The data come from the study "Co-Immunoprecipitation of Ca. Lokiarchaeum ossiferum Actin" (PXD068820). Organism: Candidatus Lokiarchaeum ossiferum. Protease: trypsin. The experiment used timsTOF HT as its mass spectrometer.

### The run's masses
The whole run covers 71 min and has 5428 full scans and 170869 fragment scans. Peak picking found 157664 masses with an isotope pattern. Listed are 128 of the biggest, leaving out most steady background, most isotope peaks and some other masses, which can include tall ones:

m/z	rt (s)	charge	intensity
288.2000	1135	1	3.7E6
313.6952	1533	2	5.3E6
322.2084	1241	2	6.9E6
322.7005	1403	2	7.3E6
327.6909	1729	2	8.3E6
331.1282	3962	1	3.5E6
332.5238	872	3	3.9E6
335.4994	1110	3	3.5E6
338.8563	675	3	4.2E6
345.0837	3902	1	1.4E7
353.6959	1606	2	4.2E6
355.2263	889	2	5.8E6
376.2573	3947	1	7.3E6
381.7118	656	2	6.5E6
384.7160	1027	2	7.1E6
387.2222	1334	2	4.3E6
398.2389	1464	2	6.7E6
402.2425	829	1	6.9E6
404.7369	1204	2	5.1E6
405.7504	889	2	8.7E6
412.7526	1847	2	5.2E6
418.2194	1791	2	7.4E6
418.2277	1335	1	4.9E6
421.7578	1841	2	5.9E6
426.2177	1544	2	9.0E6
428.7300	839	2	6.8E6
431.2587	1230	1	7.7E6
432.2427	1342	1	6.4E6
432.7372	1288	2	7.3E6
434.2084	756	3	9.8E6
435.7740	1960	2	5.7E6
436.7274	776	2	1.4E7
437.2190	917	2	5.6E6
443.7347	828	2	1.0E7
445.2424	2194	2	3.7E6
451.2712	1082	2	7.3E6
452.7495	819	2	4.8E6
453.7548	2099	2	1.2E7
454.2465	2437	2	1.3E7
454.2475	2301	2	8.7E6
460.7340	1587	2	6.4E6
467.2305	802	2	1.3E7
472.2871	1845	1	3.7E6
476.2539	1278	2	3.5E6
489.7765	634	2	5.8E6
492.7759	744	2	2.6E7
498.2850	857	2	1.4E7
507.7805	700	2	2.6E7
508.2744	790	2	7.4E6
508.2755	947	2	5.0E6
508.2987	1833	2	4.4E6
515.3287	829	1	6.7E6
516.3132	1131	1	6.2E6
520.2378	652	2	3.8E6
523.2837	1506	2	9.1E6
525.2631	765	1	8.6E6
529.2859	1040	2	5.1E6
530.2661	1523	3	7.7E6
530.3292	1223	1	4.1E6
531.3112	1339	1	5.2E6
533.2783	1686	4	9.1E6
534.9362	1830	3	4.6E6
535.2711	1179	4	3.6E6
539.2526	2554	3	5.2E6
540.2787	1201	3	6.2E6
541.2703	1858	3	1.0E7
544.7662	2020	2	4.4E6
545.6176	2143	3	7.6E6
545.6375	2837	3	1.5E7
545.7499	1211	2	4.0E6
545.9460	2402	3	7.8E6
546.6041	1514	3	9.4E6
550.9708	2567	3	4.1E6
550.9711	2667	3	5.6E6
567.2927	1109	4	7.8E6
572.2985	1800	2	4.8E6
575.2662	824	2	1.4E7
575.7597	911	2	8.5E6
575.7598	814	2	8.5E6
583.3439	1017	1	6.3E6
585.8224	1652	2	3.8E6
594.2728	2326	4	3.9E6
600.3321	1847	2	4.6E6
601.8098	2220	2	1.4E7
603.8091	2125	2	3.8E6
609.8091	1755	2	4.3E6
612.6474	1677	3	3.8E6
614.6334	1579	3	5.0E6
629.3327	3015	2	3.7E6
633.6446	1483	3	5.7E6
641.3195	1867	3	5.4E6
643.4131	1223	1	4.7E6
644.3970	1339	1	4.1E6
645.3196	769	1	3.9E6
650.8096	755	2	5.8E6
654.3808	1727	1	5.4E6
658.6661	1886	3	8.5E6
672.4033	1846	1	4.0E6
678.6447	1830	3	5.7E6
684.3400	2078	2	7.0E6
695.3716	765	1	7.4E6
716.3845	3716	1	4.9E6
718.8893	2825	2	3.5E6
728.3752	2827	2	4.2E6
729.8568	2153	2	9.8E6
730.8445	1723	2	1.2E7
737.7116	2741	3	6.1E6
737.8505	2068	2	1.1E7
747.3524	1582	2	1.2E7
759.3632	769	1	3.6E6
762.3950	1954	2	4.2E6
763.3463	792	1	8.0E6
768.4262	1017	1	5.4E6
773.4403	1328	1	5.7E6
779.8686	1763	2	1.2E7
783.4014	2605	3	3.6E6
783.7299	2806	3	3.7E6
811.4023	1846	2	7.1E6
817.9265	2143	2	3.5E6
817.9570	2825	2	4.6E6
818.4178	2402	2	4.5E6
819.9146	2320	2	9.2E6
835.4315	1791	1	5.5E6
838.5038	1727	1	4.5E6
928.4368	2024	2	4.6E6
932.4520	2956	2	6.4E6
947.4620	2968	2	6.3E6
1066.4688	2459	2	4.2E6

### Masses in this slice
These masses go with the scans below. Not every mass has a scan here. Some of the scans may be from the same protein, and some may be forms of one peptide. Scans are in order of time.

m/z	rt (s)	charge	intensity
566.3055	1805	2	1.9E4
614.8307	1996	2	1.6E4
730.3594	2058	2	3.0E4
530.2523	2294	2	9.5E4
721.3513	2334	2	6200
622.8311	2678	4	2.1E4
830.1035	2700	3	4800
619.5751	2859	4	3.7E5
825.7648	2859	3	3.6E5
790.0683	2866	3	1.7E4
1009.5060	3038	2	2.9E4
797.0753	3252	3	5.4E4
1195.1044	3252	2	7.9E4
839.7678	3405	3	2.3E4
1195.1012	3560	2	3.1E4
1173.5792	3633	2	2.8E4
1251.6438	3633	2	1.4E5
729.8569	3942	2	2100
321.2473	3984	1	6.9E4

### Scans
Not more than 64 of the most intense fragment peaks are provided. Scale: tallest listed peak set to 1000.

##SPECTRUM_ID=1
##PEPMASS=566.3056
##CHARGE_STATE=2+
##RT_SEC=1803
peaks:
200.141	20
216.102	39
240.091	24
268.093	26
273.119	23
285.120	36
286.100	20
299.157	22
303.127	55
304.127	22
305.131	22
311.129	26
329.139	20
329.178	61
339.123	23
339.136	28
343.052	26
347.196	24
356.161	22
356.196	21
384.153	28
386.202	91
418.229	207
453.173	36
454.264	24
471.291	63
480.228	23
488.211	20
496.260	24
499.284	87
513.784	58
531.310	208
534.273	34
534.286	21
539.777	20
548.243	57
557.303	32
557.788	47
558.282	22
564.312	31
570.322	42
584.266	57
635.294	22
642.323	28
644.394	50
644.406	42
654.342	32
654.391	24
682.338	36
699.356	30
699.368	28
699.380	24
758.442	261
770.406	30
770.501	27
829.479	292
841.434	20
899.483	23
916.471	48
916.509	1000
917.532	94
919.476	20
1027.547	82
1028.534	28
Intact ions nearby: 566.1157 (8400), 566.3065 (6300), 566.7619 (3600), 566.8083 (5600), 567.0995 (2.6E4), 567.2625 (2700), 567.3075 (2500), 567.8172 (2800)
Best candidate: SQSANLLAEAK
Posterior probability: 99%
Protein: Immunoglobulin G-binding protein A (spa, P38507, Staphylococcus aureus), a common contaminant
Explained peaks:
347.196  y_3
418.229  y_4
531.310  y_5
644.394  y_6
758.442  y_7
829.479  y_8
916.509  y_9
216.102  b_2
303.127  b_3
488.211  b_5
200.141  y_2-H2O
329.178  y_3-H2O
899.483  y_9-NH3
1027.547  y_10-NH3
513.784  y_10-H2O²⁺
285.120  b_3-H2O
286.100  b_3-NH3
356.161  b_4-H2O
584.266  b_6-NH3
557.303  prec-H2O²⁺
557.788  prec-NH3²⁺
273.119  internal SAN
386.202  internal SANL

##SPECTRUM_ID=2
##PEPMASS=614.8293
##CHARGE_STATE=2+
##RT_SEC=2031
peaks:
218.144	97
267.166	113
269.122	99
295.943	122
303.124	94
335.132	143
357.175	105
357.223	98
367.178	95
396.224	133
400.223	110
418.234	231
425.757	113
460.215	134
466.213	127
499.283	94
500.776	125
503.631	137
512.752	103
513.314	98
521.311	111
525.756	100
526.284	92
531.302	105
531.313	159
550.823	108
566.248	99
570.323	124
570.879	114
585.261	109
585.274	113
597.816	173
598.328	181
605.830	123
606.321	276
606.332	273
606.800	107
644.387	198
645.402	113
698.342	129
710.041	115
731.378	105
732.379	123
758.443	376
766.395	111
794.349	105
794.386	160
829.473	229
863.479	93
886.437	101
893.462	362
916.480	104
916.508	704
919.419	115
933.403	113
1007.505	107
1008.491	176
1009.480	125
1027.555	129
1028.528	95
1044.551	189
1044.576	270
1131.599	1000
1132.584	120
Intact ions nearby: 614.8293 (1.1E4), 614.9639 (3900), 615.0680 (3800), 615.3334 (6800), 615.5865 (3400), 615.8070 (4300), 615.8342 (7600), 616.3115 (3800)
Compared with scan 1, the neutral mass is about 97.05 Da heavier. The peaks in common include that scan's y_4, y_5, y_6, y_7, y_8 and y_9. Moved by the same mass: scan 1's b_5 to 585.261 (b_6 here).
Best candidate: PSQSANLLAEAK
Posterior probability: 99%
Protein: Immunoglobulin G-binding protein A (spa, P38507, Staphylococcus aureus), a common contaminant
Explained peaks:
418.234  y_4
531.313  y_5
644.387  y_6
758.443  y_7
829.473  y_8
916.508  y_9
1044.576  y_10
1131.599  y_11
585.261  b_6
698.342  b_7
400.223  y_4-H2O
1027.555  y_10-NH3
605.830  prec-H2O²⁺
606.321  prec-NH3²⁺

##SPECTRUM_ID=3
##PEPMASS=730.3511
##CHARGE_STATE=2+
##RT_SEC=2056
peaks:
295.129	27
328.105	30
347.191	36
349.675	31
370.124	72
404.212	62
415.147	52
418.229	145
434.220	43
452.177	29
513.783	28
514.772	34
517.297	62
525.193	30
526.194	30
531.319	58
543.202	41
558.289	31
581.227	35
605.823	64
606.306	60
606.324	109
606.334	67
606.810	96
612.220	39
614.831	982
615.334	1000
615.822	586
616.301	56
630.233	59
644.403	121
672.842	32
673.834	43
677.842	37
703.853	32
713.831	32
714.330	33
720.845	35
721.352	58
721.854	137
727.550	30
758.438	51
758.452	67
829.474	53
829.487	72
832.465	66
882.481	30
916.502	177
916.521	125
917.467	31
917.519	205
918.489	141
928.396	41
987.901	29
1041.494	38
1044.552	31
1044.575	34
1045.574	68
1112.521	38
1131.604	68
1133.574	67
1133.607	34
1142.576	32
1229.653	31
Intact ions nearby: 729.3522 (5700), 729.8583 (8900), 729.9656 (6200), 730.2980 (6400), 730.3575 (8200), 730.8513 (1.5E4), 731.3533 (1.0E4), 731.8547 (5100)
Best candidate: DDPSQSANLLAEAK isolated at M+1
Posterior probability: 90%
Protein: Immunoglobulin G-binding protein A (spa, P38507, Staphylococcus aureus), a common contaminant
Explained peaks:
347.191  y_3
418.229  y_4
531.319  y_5
644.403  y_6
758.438  y_7
829.474  y_8
916.502  y_9
1044.575  y_10
1131.604  y_11
614.831  y_12²⁺
415.147  b_4
543.202  b_5
630.233  b_6
928.396  b_9
1041.494  b_10
1112.521  b_11
513.783  y_10-H2O²⁺
605.823  y_12-H2O²⁺
606.324  y_12-NH3²⁺
525.193  b_5-H2O
612.220  b_6-H2O
720.845  prec-H2O²⁺
721.352  prec-NH3²⁺
526.194  b_5-H2O M+1
615.334  y_12²⁺ M+1
721.854  prec-NH3²⁺ M+1
1045.574  y_10 M+1

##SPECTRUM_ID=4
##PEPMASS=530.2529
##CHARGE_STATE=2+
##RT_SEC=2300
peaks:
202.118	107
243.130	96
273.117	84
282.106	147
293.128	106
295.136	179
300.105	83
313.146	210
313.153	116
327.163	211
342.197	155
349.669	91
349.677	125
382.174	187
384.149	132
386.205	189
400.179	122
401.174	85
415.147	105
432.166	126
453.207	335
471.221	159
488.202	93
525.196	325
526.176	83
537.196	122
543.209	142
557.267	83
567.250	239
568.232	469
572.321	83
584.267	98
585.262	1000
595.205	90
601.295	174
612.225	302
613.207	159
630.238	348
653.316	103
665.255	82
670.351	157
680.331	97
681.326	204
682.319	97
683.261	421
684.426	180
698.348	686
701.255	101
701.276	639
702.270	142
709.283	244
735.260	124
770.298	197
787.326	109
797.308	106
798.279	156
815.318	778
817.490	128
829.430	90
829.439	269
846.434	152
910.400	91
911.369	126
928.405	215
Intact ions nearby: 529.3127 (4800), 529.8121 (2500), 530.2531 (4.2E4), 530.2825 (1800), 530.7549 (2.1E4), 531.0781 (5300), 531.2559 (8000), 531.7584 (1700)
Best candidate: DDPSQSANLL
Posterior probability: 99%
Protein: Immunoglobulin G-binding protein A (spa, P38507, Staphylococcus aureus), a common contaminant
Explained peaks:
829.439  y_8
415.147  b_4
543.209  b_5
630.238  b_6
701.276  b_7
815.318  b_8
928.405  b_9
525.196  b_5-H2O
526.176  b_5-NH3
612.225  b_6-H2O
613.207  b_6-NH3
683.261  b_7-H2O
797.308  b_8-H2O
910.400  b_9-H2O
911.369  b_9-NH3
787.326  a_8
313.153  internal PSQ
386.205  internal SANL
471.221  internal PSQSA
585.262  internal PSQSAN

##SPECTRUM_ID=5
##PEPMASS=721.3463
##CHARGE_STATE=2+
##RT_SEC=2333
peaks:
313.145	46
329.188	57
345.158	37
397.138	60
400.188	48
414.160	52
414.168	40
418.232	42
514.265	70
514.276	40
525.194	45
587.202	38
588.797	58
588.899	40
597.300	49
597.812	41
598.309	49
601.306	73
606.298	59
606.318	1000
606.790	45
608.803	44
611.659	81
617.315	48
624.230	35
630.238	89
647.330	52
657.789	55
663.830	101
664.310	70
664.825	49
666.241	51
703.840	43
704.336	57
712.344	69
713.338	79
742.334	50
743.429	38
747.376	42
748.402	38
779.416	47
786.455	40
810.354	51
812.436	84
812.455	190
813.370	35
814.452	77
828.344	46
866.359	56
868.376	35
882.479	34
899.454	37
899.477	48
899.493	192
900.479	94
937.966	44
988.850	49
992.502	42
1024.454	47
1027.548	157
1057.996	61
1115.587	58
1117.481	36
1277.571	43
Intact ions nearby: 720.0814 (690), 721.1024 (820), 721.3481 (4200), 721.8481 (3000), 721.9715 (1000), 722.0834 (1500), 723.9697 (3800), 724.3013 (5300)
Best candidate: DDPSQSAN[-17.0265]LLAEAK
Posterior probability: 35%
Protein: Immunoglobulin G-binding protein A (spa, P38507, Staphylococcus aureus), a common contaminant, if the peptide is right
Explained peaks:
418.232  y_4
812.455  y_8
899.477  y_9
1027.548  y_10
514.276  y_10²⁺
606.318  y_12²⁺
663.830  y_13²⁺
630.238  b_6
1024.454  b_10
329.188  y_3-H2O
597.812  y_12-NH3²⁺
397.138  b_4-H2O
525.194  b_5-H2O
1277.571  b_13-H2O
712.344  prec-H2O²⁺
598.309  y_12-NH3²⁺ M+1

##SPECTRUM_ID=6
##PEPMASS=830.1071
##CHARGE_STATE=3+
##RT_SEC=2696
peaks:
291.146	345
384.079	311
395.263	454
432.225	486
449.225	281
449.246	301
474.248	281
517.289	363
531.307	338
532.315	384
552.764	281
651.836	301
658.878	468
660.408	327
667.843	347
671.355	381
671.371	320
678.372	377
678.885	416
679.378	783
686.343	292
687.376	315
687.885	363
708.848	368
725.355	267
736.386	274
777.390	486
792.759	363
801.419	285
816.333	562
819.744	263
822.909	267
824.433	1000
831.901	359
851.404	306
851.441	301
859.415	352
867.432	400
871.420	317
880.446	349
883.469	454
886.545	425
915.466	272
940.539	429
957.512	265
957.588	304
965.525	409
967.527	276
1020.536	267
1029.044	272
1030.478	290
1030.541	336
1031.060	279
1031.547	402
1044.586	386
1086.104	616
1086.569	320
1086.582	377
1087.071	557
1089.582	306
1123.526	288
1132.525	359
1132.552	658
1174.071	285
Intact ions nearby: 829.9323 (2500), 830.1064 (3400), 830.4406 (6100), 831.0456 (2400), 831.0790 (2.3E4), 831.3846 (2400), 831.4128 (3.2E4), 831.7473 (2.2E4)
Best candidate: NGFIQSLK[+14.0157]DDPSQSANLLAEAKK
Posterior probability: 20%
Lower-ranked matches: NGFIQSLKD[+14.0157]DPSQSANLLAEAKK (confidence 15%)
Protein: Immunoglobulin G-binding protein A (spa, P38507, Staphylococcus aureus), a common contaminant, if the peptide is right
Explained peaks (first sequence):
886.545  y_8
957.588  y_9
1044.586  y_10
678.885  y_13²⁺
736.386  y_14²⁺
1029.044  y_19²⁺
432.225  b_4
1132.552  b_10
915.466  b_17²⁺
940.539  y_9-NH3
1020.536  y_19-NH3²⁺
291.146  a_3
824.433  prec-NH3³⁺

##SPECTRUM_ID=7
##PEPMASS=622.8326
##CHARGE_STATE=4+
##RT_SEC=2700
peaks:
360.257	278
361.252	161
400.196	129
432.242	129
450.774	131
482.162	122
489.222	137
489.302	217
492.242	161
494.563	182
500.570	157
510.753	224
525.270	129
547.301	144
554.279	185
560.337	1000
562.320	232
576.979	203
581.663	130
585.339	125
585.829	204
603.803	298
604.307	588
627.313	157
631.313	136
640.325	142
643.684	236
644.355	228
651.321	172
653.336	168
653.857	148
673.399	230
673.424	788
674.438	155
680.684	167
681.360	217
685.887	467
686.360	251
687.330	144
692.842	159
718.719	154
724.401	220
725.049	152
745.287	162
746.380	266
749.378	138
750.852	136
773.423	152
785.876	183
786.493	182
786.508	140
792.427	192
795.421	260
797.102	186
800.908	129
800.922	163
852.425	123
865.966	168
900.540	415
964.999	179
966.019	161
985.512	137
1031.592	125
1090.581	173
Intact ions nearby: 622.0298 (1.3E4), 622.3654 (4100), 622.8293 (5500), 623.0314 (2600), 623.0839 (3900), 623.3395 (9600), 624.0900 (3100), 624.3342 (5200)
Best candidate: NGFIQSLKDDPSQSANLLAEAK[+14.0157]K
Posterior probability: 65%
Lower-ranked matches: NGFIQSLKDDPSQSANLLAE[+14.0157]AKK (confidence 15%); NGFIQSLKDDPSQSANLLAEAKK[+14.0157] (confidence 5%)
Protein: Immunoglobulin G-binding protein A (spa, P38507, Staphylococcus aureus), a common contaminant
Explained peaks (first sequence):
360.257  y_3
489.302  y_4
560.337  y_5
673.424  y_6
786.508  y_7
900.540  y_8
450.774  y_8²⁺
685.887  y_13²⁺
800.908  y_15²⁺
576.979  y_16³⁺
643.684  y_18³⁺
686.360  y_19³⁺
964.999  b_18²⁺
585.339  y_11-NH3²⁺
985.512  b_9-H2O
750.852  b_14-NH3²⁺
785.876  b_15-H2O²⁺

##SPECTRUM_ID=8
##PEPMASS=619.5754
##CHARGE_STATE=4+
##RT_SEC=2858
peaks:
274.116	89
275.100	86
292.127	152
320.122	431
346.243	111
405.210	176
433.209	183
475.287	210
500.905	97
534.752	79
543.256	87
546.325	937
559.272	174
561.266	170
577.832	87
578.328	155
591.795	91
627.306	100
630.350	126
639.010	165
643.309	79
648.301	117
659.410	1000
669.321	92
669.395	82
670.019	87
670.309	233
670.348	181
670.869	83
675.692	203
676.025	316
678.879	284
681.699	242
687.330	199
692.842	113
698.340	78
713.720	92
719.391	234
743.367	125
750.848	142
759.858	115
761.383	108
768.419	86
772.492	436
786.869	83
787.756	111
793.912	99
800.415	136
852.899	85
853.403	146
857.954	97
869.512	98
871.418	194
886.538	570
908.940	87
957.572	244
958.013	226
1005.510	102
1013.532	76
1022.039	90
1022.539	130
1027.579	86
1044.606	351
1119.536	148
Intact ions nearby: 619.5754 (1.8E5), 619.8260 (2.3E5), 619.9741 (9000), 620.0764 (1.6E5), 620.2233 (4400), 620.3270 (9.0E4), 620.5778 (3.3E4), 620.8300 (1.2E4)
Best candidate: N[+0.9840]GFIQSLKDDPSQSANLLAEAKK
Posterior probability: 98%
Protein: Immunoglobulin G-binding protein A (spa, P38507, Staphylococcus aureus), a common contaminant
Explained peaks:
346.243  y_3
475.287  y_4
546.325  y_5
659.410  y_6
772.492  y_7
886.538  y_8
957.572  y_9
1044.606  y_10
630.350  y_12²⁺
678.879  y_13²⁺
793.912  y_15²⁺
857.954  y_16²⁺
958.013  y_18²⁺
639.010  y_18³⁺
1022.039  y_19²⁺
681.699  y_19³⁺
719.391  y_20³⁺
768.419  y_21³⁺
320.122  b_3
433.209  b_4
561.266  b_5
648.301  b_6
761.383  b_7
1119.536  b_10
759.858  b_14²⁺
908.940  b_17²⁺
869.512  y_8-NH3
1027.579  y_10-NH3
577.832  y_11-H2O²⁺
578.328  y_11-NH3²⁺
1013.532  y_19-NH3²⁺
543.256  b_5-H2O
743.367  b_7-H2O
643.309  b_12-H2O²⁺
750.848  b_14-H2O²⁺
786.869  b_15-NH3²⁺
292.127  a_3
405.210  a_4
1022.539  y_19²⁺ M+1

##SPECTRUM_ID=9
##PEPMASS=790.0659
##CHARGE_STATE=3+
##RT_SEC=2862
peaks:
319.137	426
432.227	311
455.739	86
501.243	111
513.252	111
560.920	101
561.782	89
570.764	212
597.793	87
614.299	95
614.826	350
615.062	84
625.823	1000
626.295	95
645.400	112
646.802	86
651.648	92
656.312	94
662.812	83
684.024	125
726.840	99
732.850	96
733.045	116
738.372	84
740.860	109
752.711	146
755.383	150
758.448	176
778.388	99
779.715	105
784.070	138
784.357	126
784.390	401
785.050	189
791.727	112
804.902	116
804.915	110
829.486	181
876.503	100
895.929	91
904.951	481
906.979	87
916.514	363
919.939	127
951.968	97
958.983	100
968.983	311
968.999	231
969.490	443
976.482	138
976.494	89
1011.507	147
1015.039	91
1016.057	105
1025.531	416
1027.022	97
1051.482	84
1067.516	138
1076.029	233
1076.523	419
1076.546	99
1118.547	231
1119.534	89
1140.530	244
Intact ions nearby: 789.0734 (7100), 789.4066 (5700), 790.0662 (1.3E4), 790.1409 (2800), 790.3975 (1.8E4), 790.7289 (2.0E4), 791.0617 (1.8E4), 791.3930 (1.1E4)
Relative to scan 2, the neutral mass is about 1139.53 Da heavier. The peaks in common include that scan's y_7, y_8 and y_9.
Best candidate: NGFIQSLKDDPSQSANLLAEAK plus a sodium ion in place of a proton (+21.982 Da), site not determined
Posterior probability: 90%
Protein: Immunoglobulin G-binding protein A (spa, P38507, Staphylococcus aureus), a common contaminant
Explained peaks:
758.448  y_7
829.486  y_8
916.514  y_9
614.826  y_12²⁺
740.860  y_14²⁺
804.902  y_15²⁺
904.951  y_17²⁺
968.983  y_18²⁺
1025.531  y_19²⁺
684.024  y_19³⁺
733.045  y_20³⁺
319.137  b_3
432.227  b_4
513.252  b_9²⁺
1140.530  b_10
570.764  b_10²⁺
662.812  b_12²⁺
726.840  b_13²⁺
1011.507  b_19²⁺
1076.029  b_20²⁺
1118.547  y_21-H2O²⁺
1067.516  b_20-NH3²⁺
784.070  prec-H2O³⁺
784.390  prec-NH3³⁺
969.490  y_18²⁺ M+1
1076.523  b_20²⁺ M+1

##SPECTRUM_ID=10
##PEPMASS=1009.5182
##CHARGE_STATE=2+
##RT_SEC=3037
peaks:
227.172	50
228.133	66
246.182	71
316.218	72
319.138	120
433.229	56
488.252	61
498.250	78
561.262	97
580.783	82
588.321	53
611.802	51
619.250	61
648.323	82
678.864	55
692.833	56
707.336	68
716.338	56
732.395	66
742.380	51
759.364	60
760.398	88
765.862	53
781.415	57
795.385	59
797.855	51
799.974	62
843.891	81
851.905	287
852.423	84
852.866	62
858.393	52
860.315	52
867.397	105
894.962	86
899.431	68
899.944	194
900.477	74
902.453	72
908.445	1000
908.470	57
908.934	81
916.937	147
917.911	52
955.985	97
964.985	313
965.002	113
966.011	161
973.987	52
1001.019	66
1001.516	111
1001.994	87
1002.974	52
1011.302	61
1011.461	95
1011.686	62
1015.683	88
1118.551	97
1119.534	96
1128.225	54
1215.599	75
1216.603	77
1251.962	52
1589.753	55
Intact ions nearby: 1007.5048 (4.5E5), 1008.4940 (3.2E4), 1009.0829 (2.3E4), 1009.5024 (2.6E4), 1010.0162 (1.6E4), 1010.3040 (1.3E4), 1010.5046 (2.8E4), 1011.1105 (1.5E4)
Best candidate: NGFIQSLKDDPSQSANLLA
Posterior probability: 90%
Protein: Immunoglobulin G-binding protein A (spa, P38507, Staphylococcus aureus), a common contaminant
Explained peaks:
900.477  y_9
319.138  b_3
760.398  b_7
1118.551  b_10
1215.599  b_11
759.364  b_14²⁺
851.905  b_16²⁺
908.445  b_17²⁺
964.985  b_18²⁺
742.380  b_7-H2O
707.336  b_13-NH3²⁺
955.985  b_18-H2O²⁺
228.133  internal NL
1216.603  b_11 M+1

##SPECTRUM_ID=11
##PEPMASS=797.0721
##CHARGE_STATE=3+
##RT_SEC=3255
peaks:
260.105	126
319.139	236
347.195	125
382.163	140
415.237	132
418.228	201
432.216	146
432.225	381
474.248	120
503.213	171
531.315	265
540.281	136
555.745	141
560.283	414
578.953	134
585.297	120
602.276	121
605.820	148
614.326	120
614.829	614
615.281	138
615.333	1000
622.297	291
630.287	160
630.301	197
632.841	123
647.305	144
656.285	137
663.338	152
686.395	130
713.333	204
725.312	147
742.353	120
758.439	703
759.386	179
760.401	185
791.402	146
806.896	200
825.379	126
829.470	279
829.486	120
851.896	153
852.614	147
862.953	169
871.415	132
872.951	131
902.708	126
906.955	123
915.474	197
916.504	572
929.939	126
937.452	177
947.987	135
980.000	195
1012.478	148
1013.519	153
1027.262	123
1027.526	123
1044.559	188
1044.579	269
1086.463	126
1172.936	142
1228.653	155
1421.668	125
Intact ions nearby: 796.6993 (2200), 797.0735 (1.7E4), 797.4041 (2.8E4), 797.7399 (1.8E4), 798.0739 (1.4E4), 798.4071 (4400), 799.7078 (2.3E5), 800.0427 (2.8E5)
Relative to scan 9, this peptide measures about 21.02 Da heavier. Shared peaks include scan 9's b_3, b_4, y_7, y_8, y_9 and y_12²⁺. Shifted by that mass, divided by the ion's charge: scan 9's y_17²⁺ to 915.474.
Best candidate: NGFIQSLK[+43.0058]DDPSQSANLLAEAK
Posterior probability: 90%
Protein: Immunoglobulin G-binding protein A (spa, P38507, Staphylococcus aureus), a common contaminant
Explained peaks:
347.195  y_3
418.228  y_4
531.315  y_5
758.439  y_7
829.470  y_8
415.237  y_8²⁺
916.504  y_9
1044.559  y_10
1228.653  y_12
614.829  y_12²⁺
915.474  y_17²⁺
319.139  b_3
432.225  b_4
560.283  b_5
647.305  b_6
760.401  b_7
929.939  b_17²⁺
1027.526  y_10-NH3
605.820  y_12-H2O²⁺
663.338  y_13-H2O²⁺
806.896  y_15-NH3²⁺
862.953  y_16-H2O²⁺
906.955  y_17-NH3²⁺
630.287  b_6-NH3
791.402  prec-NH3³⁺

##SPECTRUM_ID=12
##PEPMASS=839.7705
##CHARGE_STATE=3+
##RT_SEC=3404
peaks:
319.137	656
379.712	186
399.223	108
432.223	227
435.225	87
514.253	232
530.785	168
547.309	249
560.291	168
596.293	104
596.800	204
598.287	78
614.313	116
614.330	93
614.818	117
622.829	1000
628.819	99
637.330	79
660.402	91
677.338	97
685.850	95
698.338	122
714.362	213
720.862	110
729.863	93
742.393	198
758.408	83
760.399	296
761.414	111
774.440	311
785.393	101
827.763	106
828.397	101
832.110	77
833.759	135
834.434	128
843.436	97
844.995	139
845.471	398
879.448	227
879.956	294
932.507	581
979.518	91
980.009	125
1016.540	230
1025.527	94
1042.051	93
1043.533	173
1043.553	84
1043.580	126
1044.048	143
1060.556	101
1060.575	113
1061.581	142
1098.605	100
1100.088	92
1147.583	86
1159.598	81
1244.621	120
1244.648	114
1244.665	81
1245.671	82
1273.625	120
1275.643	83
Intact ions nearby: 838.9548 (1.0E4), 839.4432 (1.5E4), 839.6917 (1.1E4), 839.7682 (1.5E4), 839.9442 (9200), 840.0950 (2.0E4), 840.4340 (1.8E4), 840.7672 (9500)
Best candidate: unknown

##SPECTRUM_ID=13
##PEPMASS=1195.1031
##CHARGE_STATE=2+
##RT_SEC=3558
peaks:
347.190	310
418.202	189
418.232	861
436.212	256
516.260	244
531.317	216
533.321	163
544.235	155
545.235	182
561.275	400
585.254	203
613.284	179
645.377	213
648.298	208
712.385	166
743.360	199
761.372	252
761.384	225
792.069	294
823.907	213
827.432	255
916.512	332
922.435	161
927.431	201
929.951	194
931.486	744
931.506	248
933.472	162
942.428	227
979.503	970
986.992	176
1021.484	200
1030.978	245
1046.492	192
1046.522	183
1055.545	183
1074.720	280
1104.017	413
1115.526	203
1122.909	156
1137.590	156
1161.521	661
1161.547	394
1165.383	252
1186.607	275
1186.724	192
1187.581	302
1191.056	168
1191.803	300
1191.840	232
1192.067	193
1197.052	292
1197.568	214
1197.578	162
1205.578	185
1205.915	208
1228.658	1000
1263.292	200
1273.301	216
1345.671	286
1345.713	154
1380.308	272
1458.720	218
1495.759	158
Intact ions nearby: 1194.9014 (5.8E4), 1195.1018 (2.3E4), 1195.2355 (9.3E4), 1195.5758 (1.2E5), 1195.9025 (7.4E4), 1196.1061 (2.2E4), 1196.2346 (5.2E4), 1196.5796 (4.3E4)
Best candidate: NGFIQSLK[+43.0058]DDPSQSANLLAEAK
Posterior probability: 35%
Protein: Immunoglobulin G-binding protein A (spa, P38507, Staphylococcus aureus), a common contaminant, if the peptide is right
Explained peaks:
347.190  y_3
418.232  y_4
531.317  y_5
916.512  y_9
1228.658  y_12
1458.720  y_14
979.503  y_18²⁺
931.506  b_8
1046.522  b_9
1161.547  b_10
929.951  b_17²⁺
743.360  b_7-NH3
1186.607  prec-NH3²⁺

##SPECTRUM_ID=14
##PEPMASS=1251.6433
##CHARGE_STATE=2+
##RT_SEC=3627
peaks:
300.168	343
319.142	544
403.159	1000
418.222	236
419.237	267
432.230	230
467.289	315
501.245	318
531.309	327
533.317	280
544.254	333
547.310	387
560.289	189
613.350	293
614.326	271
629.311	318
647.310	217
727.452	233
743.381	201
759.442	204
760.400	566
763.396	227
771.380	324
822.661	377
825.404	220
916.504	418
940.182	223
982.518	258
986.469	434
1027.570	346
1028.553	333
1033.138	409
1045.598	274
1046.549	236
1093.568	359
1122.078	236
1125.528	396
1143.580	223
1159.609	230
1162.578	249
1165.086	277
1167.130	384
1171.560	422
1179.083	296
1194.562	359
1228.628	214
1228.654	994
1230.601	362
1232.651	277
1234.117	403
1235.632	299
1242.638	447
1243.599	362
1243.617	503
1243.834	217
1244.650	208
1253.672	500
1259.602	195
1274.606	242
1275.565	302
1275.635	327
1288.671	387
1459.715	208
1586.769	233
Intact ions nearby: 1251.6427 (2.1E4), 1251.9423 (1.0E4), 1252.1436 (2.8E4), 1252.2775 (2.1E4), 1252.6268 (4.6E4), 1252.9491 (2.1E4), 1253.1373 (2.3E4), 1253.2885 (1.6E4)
Best candidate: unknown

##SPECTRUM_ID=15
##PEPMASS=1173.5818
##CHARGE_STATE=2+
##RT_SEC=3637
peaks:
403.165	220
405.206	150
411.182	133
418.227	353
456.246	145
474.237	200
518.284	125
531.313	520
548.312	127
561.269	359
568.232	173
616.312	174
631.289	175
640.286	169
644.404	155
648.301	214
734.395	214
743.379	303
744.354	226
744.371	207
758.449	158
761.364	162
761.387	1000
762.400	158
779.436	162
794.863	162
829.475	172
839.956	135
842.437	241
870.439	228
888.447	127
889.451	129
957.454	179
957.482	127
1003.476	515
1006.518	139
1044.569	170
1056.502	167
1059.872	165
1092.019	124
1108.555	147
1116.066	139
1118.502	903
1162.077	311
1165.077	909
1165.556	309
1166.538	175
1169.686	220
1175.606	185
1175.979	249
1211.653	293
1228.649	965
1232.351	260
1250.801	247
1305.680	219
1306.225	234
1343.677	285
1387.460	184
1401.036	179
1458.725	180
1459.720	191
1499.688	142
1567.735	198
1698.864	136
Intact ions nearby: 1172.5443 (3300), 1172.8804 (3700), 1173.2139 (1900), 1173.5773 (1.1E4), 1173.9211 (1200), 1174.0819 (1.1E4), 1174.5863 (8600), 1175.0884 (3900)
Compared with scan 11, the neutral mass is about 43.05 Da lighter. The peaks in common include that scan's y_4, y_5, y_7, y_8, y_10 and y_12.
Best candidate: NGFIQSLKDDPSQSANLLAEAK
Posterior probability: 90%
Protein: Immunoglobulin G-binding protein A (spa, P38507, Staphylococcus aureus), a common contaminant
Explained peaks:
418.227  y_4
531.313  y_5
644.404  y_6
758.449  y_7
829.475  y_8
1044.569  y_10
1228.649  y_12
1343.677  y_13
1458.725  y_14
743.379  b_7-NH3
1056.502  b_20-NH3²⁺
1092.019  b_21-NH3²⁺
1165.077  prec-NH3²⁺
1459.720  y_14 M+1

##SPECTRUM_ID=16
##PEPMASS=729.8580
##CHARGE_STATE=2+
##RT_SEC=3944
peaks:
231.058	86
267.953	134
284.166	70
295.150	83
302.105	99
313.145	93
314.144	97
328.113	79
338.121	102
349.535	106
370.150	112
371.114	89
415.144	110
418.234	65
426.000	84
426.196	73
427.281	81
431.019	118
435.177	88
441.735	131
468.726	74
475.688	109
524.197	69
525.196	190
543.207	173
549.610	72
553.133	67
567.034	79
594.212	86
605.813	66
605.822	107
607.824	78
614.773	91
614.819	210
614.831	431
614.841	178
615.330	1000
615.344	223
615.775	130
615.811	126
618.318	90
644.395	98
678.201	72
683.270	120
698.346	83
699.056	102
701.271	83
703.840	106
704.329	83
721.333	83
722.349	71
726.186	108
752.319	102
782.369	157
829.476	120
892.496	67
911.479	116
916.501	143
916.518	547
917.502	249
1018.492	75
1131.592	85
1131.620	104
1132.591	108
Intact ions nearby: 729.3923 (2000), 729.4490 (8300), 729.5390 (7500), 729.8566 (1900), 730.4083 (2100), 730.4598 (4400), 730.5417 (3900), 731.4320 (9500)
Against scan 2, the neutral mass is about 230.06 Da heavier. Shared peaks include that scan's y_4, y_6, y_8, y_9 and y_11.
Best candidate: DDPSQSANLLAEAK
Posterior probability: 99%
Protein: Immunoglobulin G-binding protein A (spa, P38507, Staphylococcus aureus), a common contaminant
Explained peaks:
418.234  y_4
644.395  y_6
829.476  y_8
916.518  y_9
1131.592  y_11
614.831  y_12²⁺
231.058  b_2
328.113  b_3
415.144  b_4
543.207  b_5
701.271  b_7
605.822  y_12-H2O²⁺
525.196  b_5-H2O
683.270  b_7-H2O
721.333  prec-NH3²⁺
1132.591  y_11 M+1

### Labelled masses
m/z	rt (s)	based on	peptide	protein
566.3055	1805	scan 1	SQSANLLAEAK	spa of Staphylococcus aureus, a contaminant
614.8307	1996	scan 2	PSQSANLLAEAK	spa of Staphylococcus aureus, a contaminant
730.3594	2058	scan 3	DDPSQSANLLAEAK isolated at M+1	spa of Staphylococcus aureus, a contaminant
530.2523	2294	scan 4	DDPSQSANLL	spa of Staphylococcus aureus, a contaminant
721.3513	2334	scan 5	DDPSQSAN[-17.0265]LLAEAK (only a guess)	spa of Staphylococcus aureus, a contaminant, if the peptide is right
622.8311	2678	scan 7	NGFIQSLKDDPSQSANLLAEAK[+14.0157]K (site uncertain)	spa of Staphylococcus aureus, a contaminant
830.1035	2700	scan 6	NGFIQSLK[+14.0157]DDPSQSANLLAEAKK (only a guess)	spa of Staphylococcus aureus, a contaminant, if the peptide is right
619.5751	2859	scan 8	N[+0.9840]GFIQSLKDDPSQSANLLAEAKK	spa of Staphylococcus aureus, a contaminant
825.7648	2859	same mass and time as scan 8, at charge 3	N[+0.9840]GFIQSLKDDPSQSANLLAEAKK	spa of Staphylococcus aureus, a contaminant
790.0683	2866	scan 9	NGFIQSLKDDPSQSANLLAEAK + a sodium ion in place of a proton (+21.982 Da) (site open)	spa of Staphylococcus aureus, a contaminant
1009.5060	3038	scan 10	NGFIQSLKDDPSQSANLLA	spa of Staphylococcus aureus, a contaminant
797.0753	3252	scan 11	NGFIQSLK[+43.0058]DDPSQSANLLAEAK	spa of Staphylococcus aureus, a contaminant
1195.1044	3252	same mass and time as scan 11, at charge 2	NGFIQSLK[+43.0058]DDPSQSANLLAEAK	spa of Staphylococcus aureus, a contaminant
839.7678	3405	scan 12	unknown	-
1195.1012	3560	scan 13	NGFIQSLK[+43.0058]DDPSQSANLLAEAK (only a guess)	spa of Staphylococcus aureus, a contaminant, if the peptide is right
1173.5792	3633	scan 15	NGFIQSLKDDPSQSANLLAEAK	spa of Staphylococcus aureus, a contaminant
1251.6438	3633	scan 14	unknown	-
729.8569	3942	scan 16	DDPSQSANLLAEAK	spa of Staphylococcus aureus, a contaminant
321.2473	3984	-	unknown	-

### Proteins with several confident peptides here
- Scans 1, 2, 3, 4, 7, 8, 9, 10, 11, 15 and 16: 7 peptides of Immunoglobulin G-binding protein A (spa, P38507, Staphylococcus aureus), a common contaminant. These scans cover residues 181-203 of its 508 residues. Scans 5, 6 and 13 may belong here too.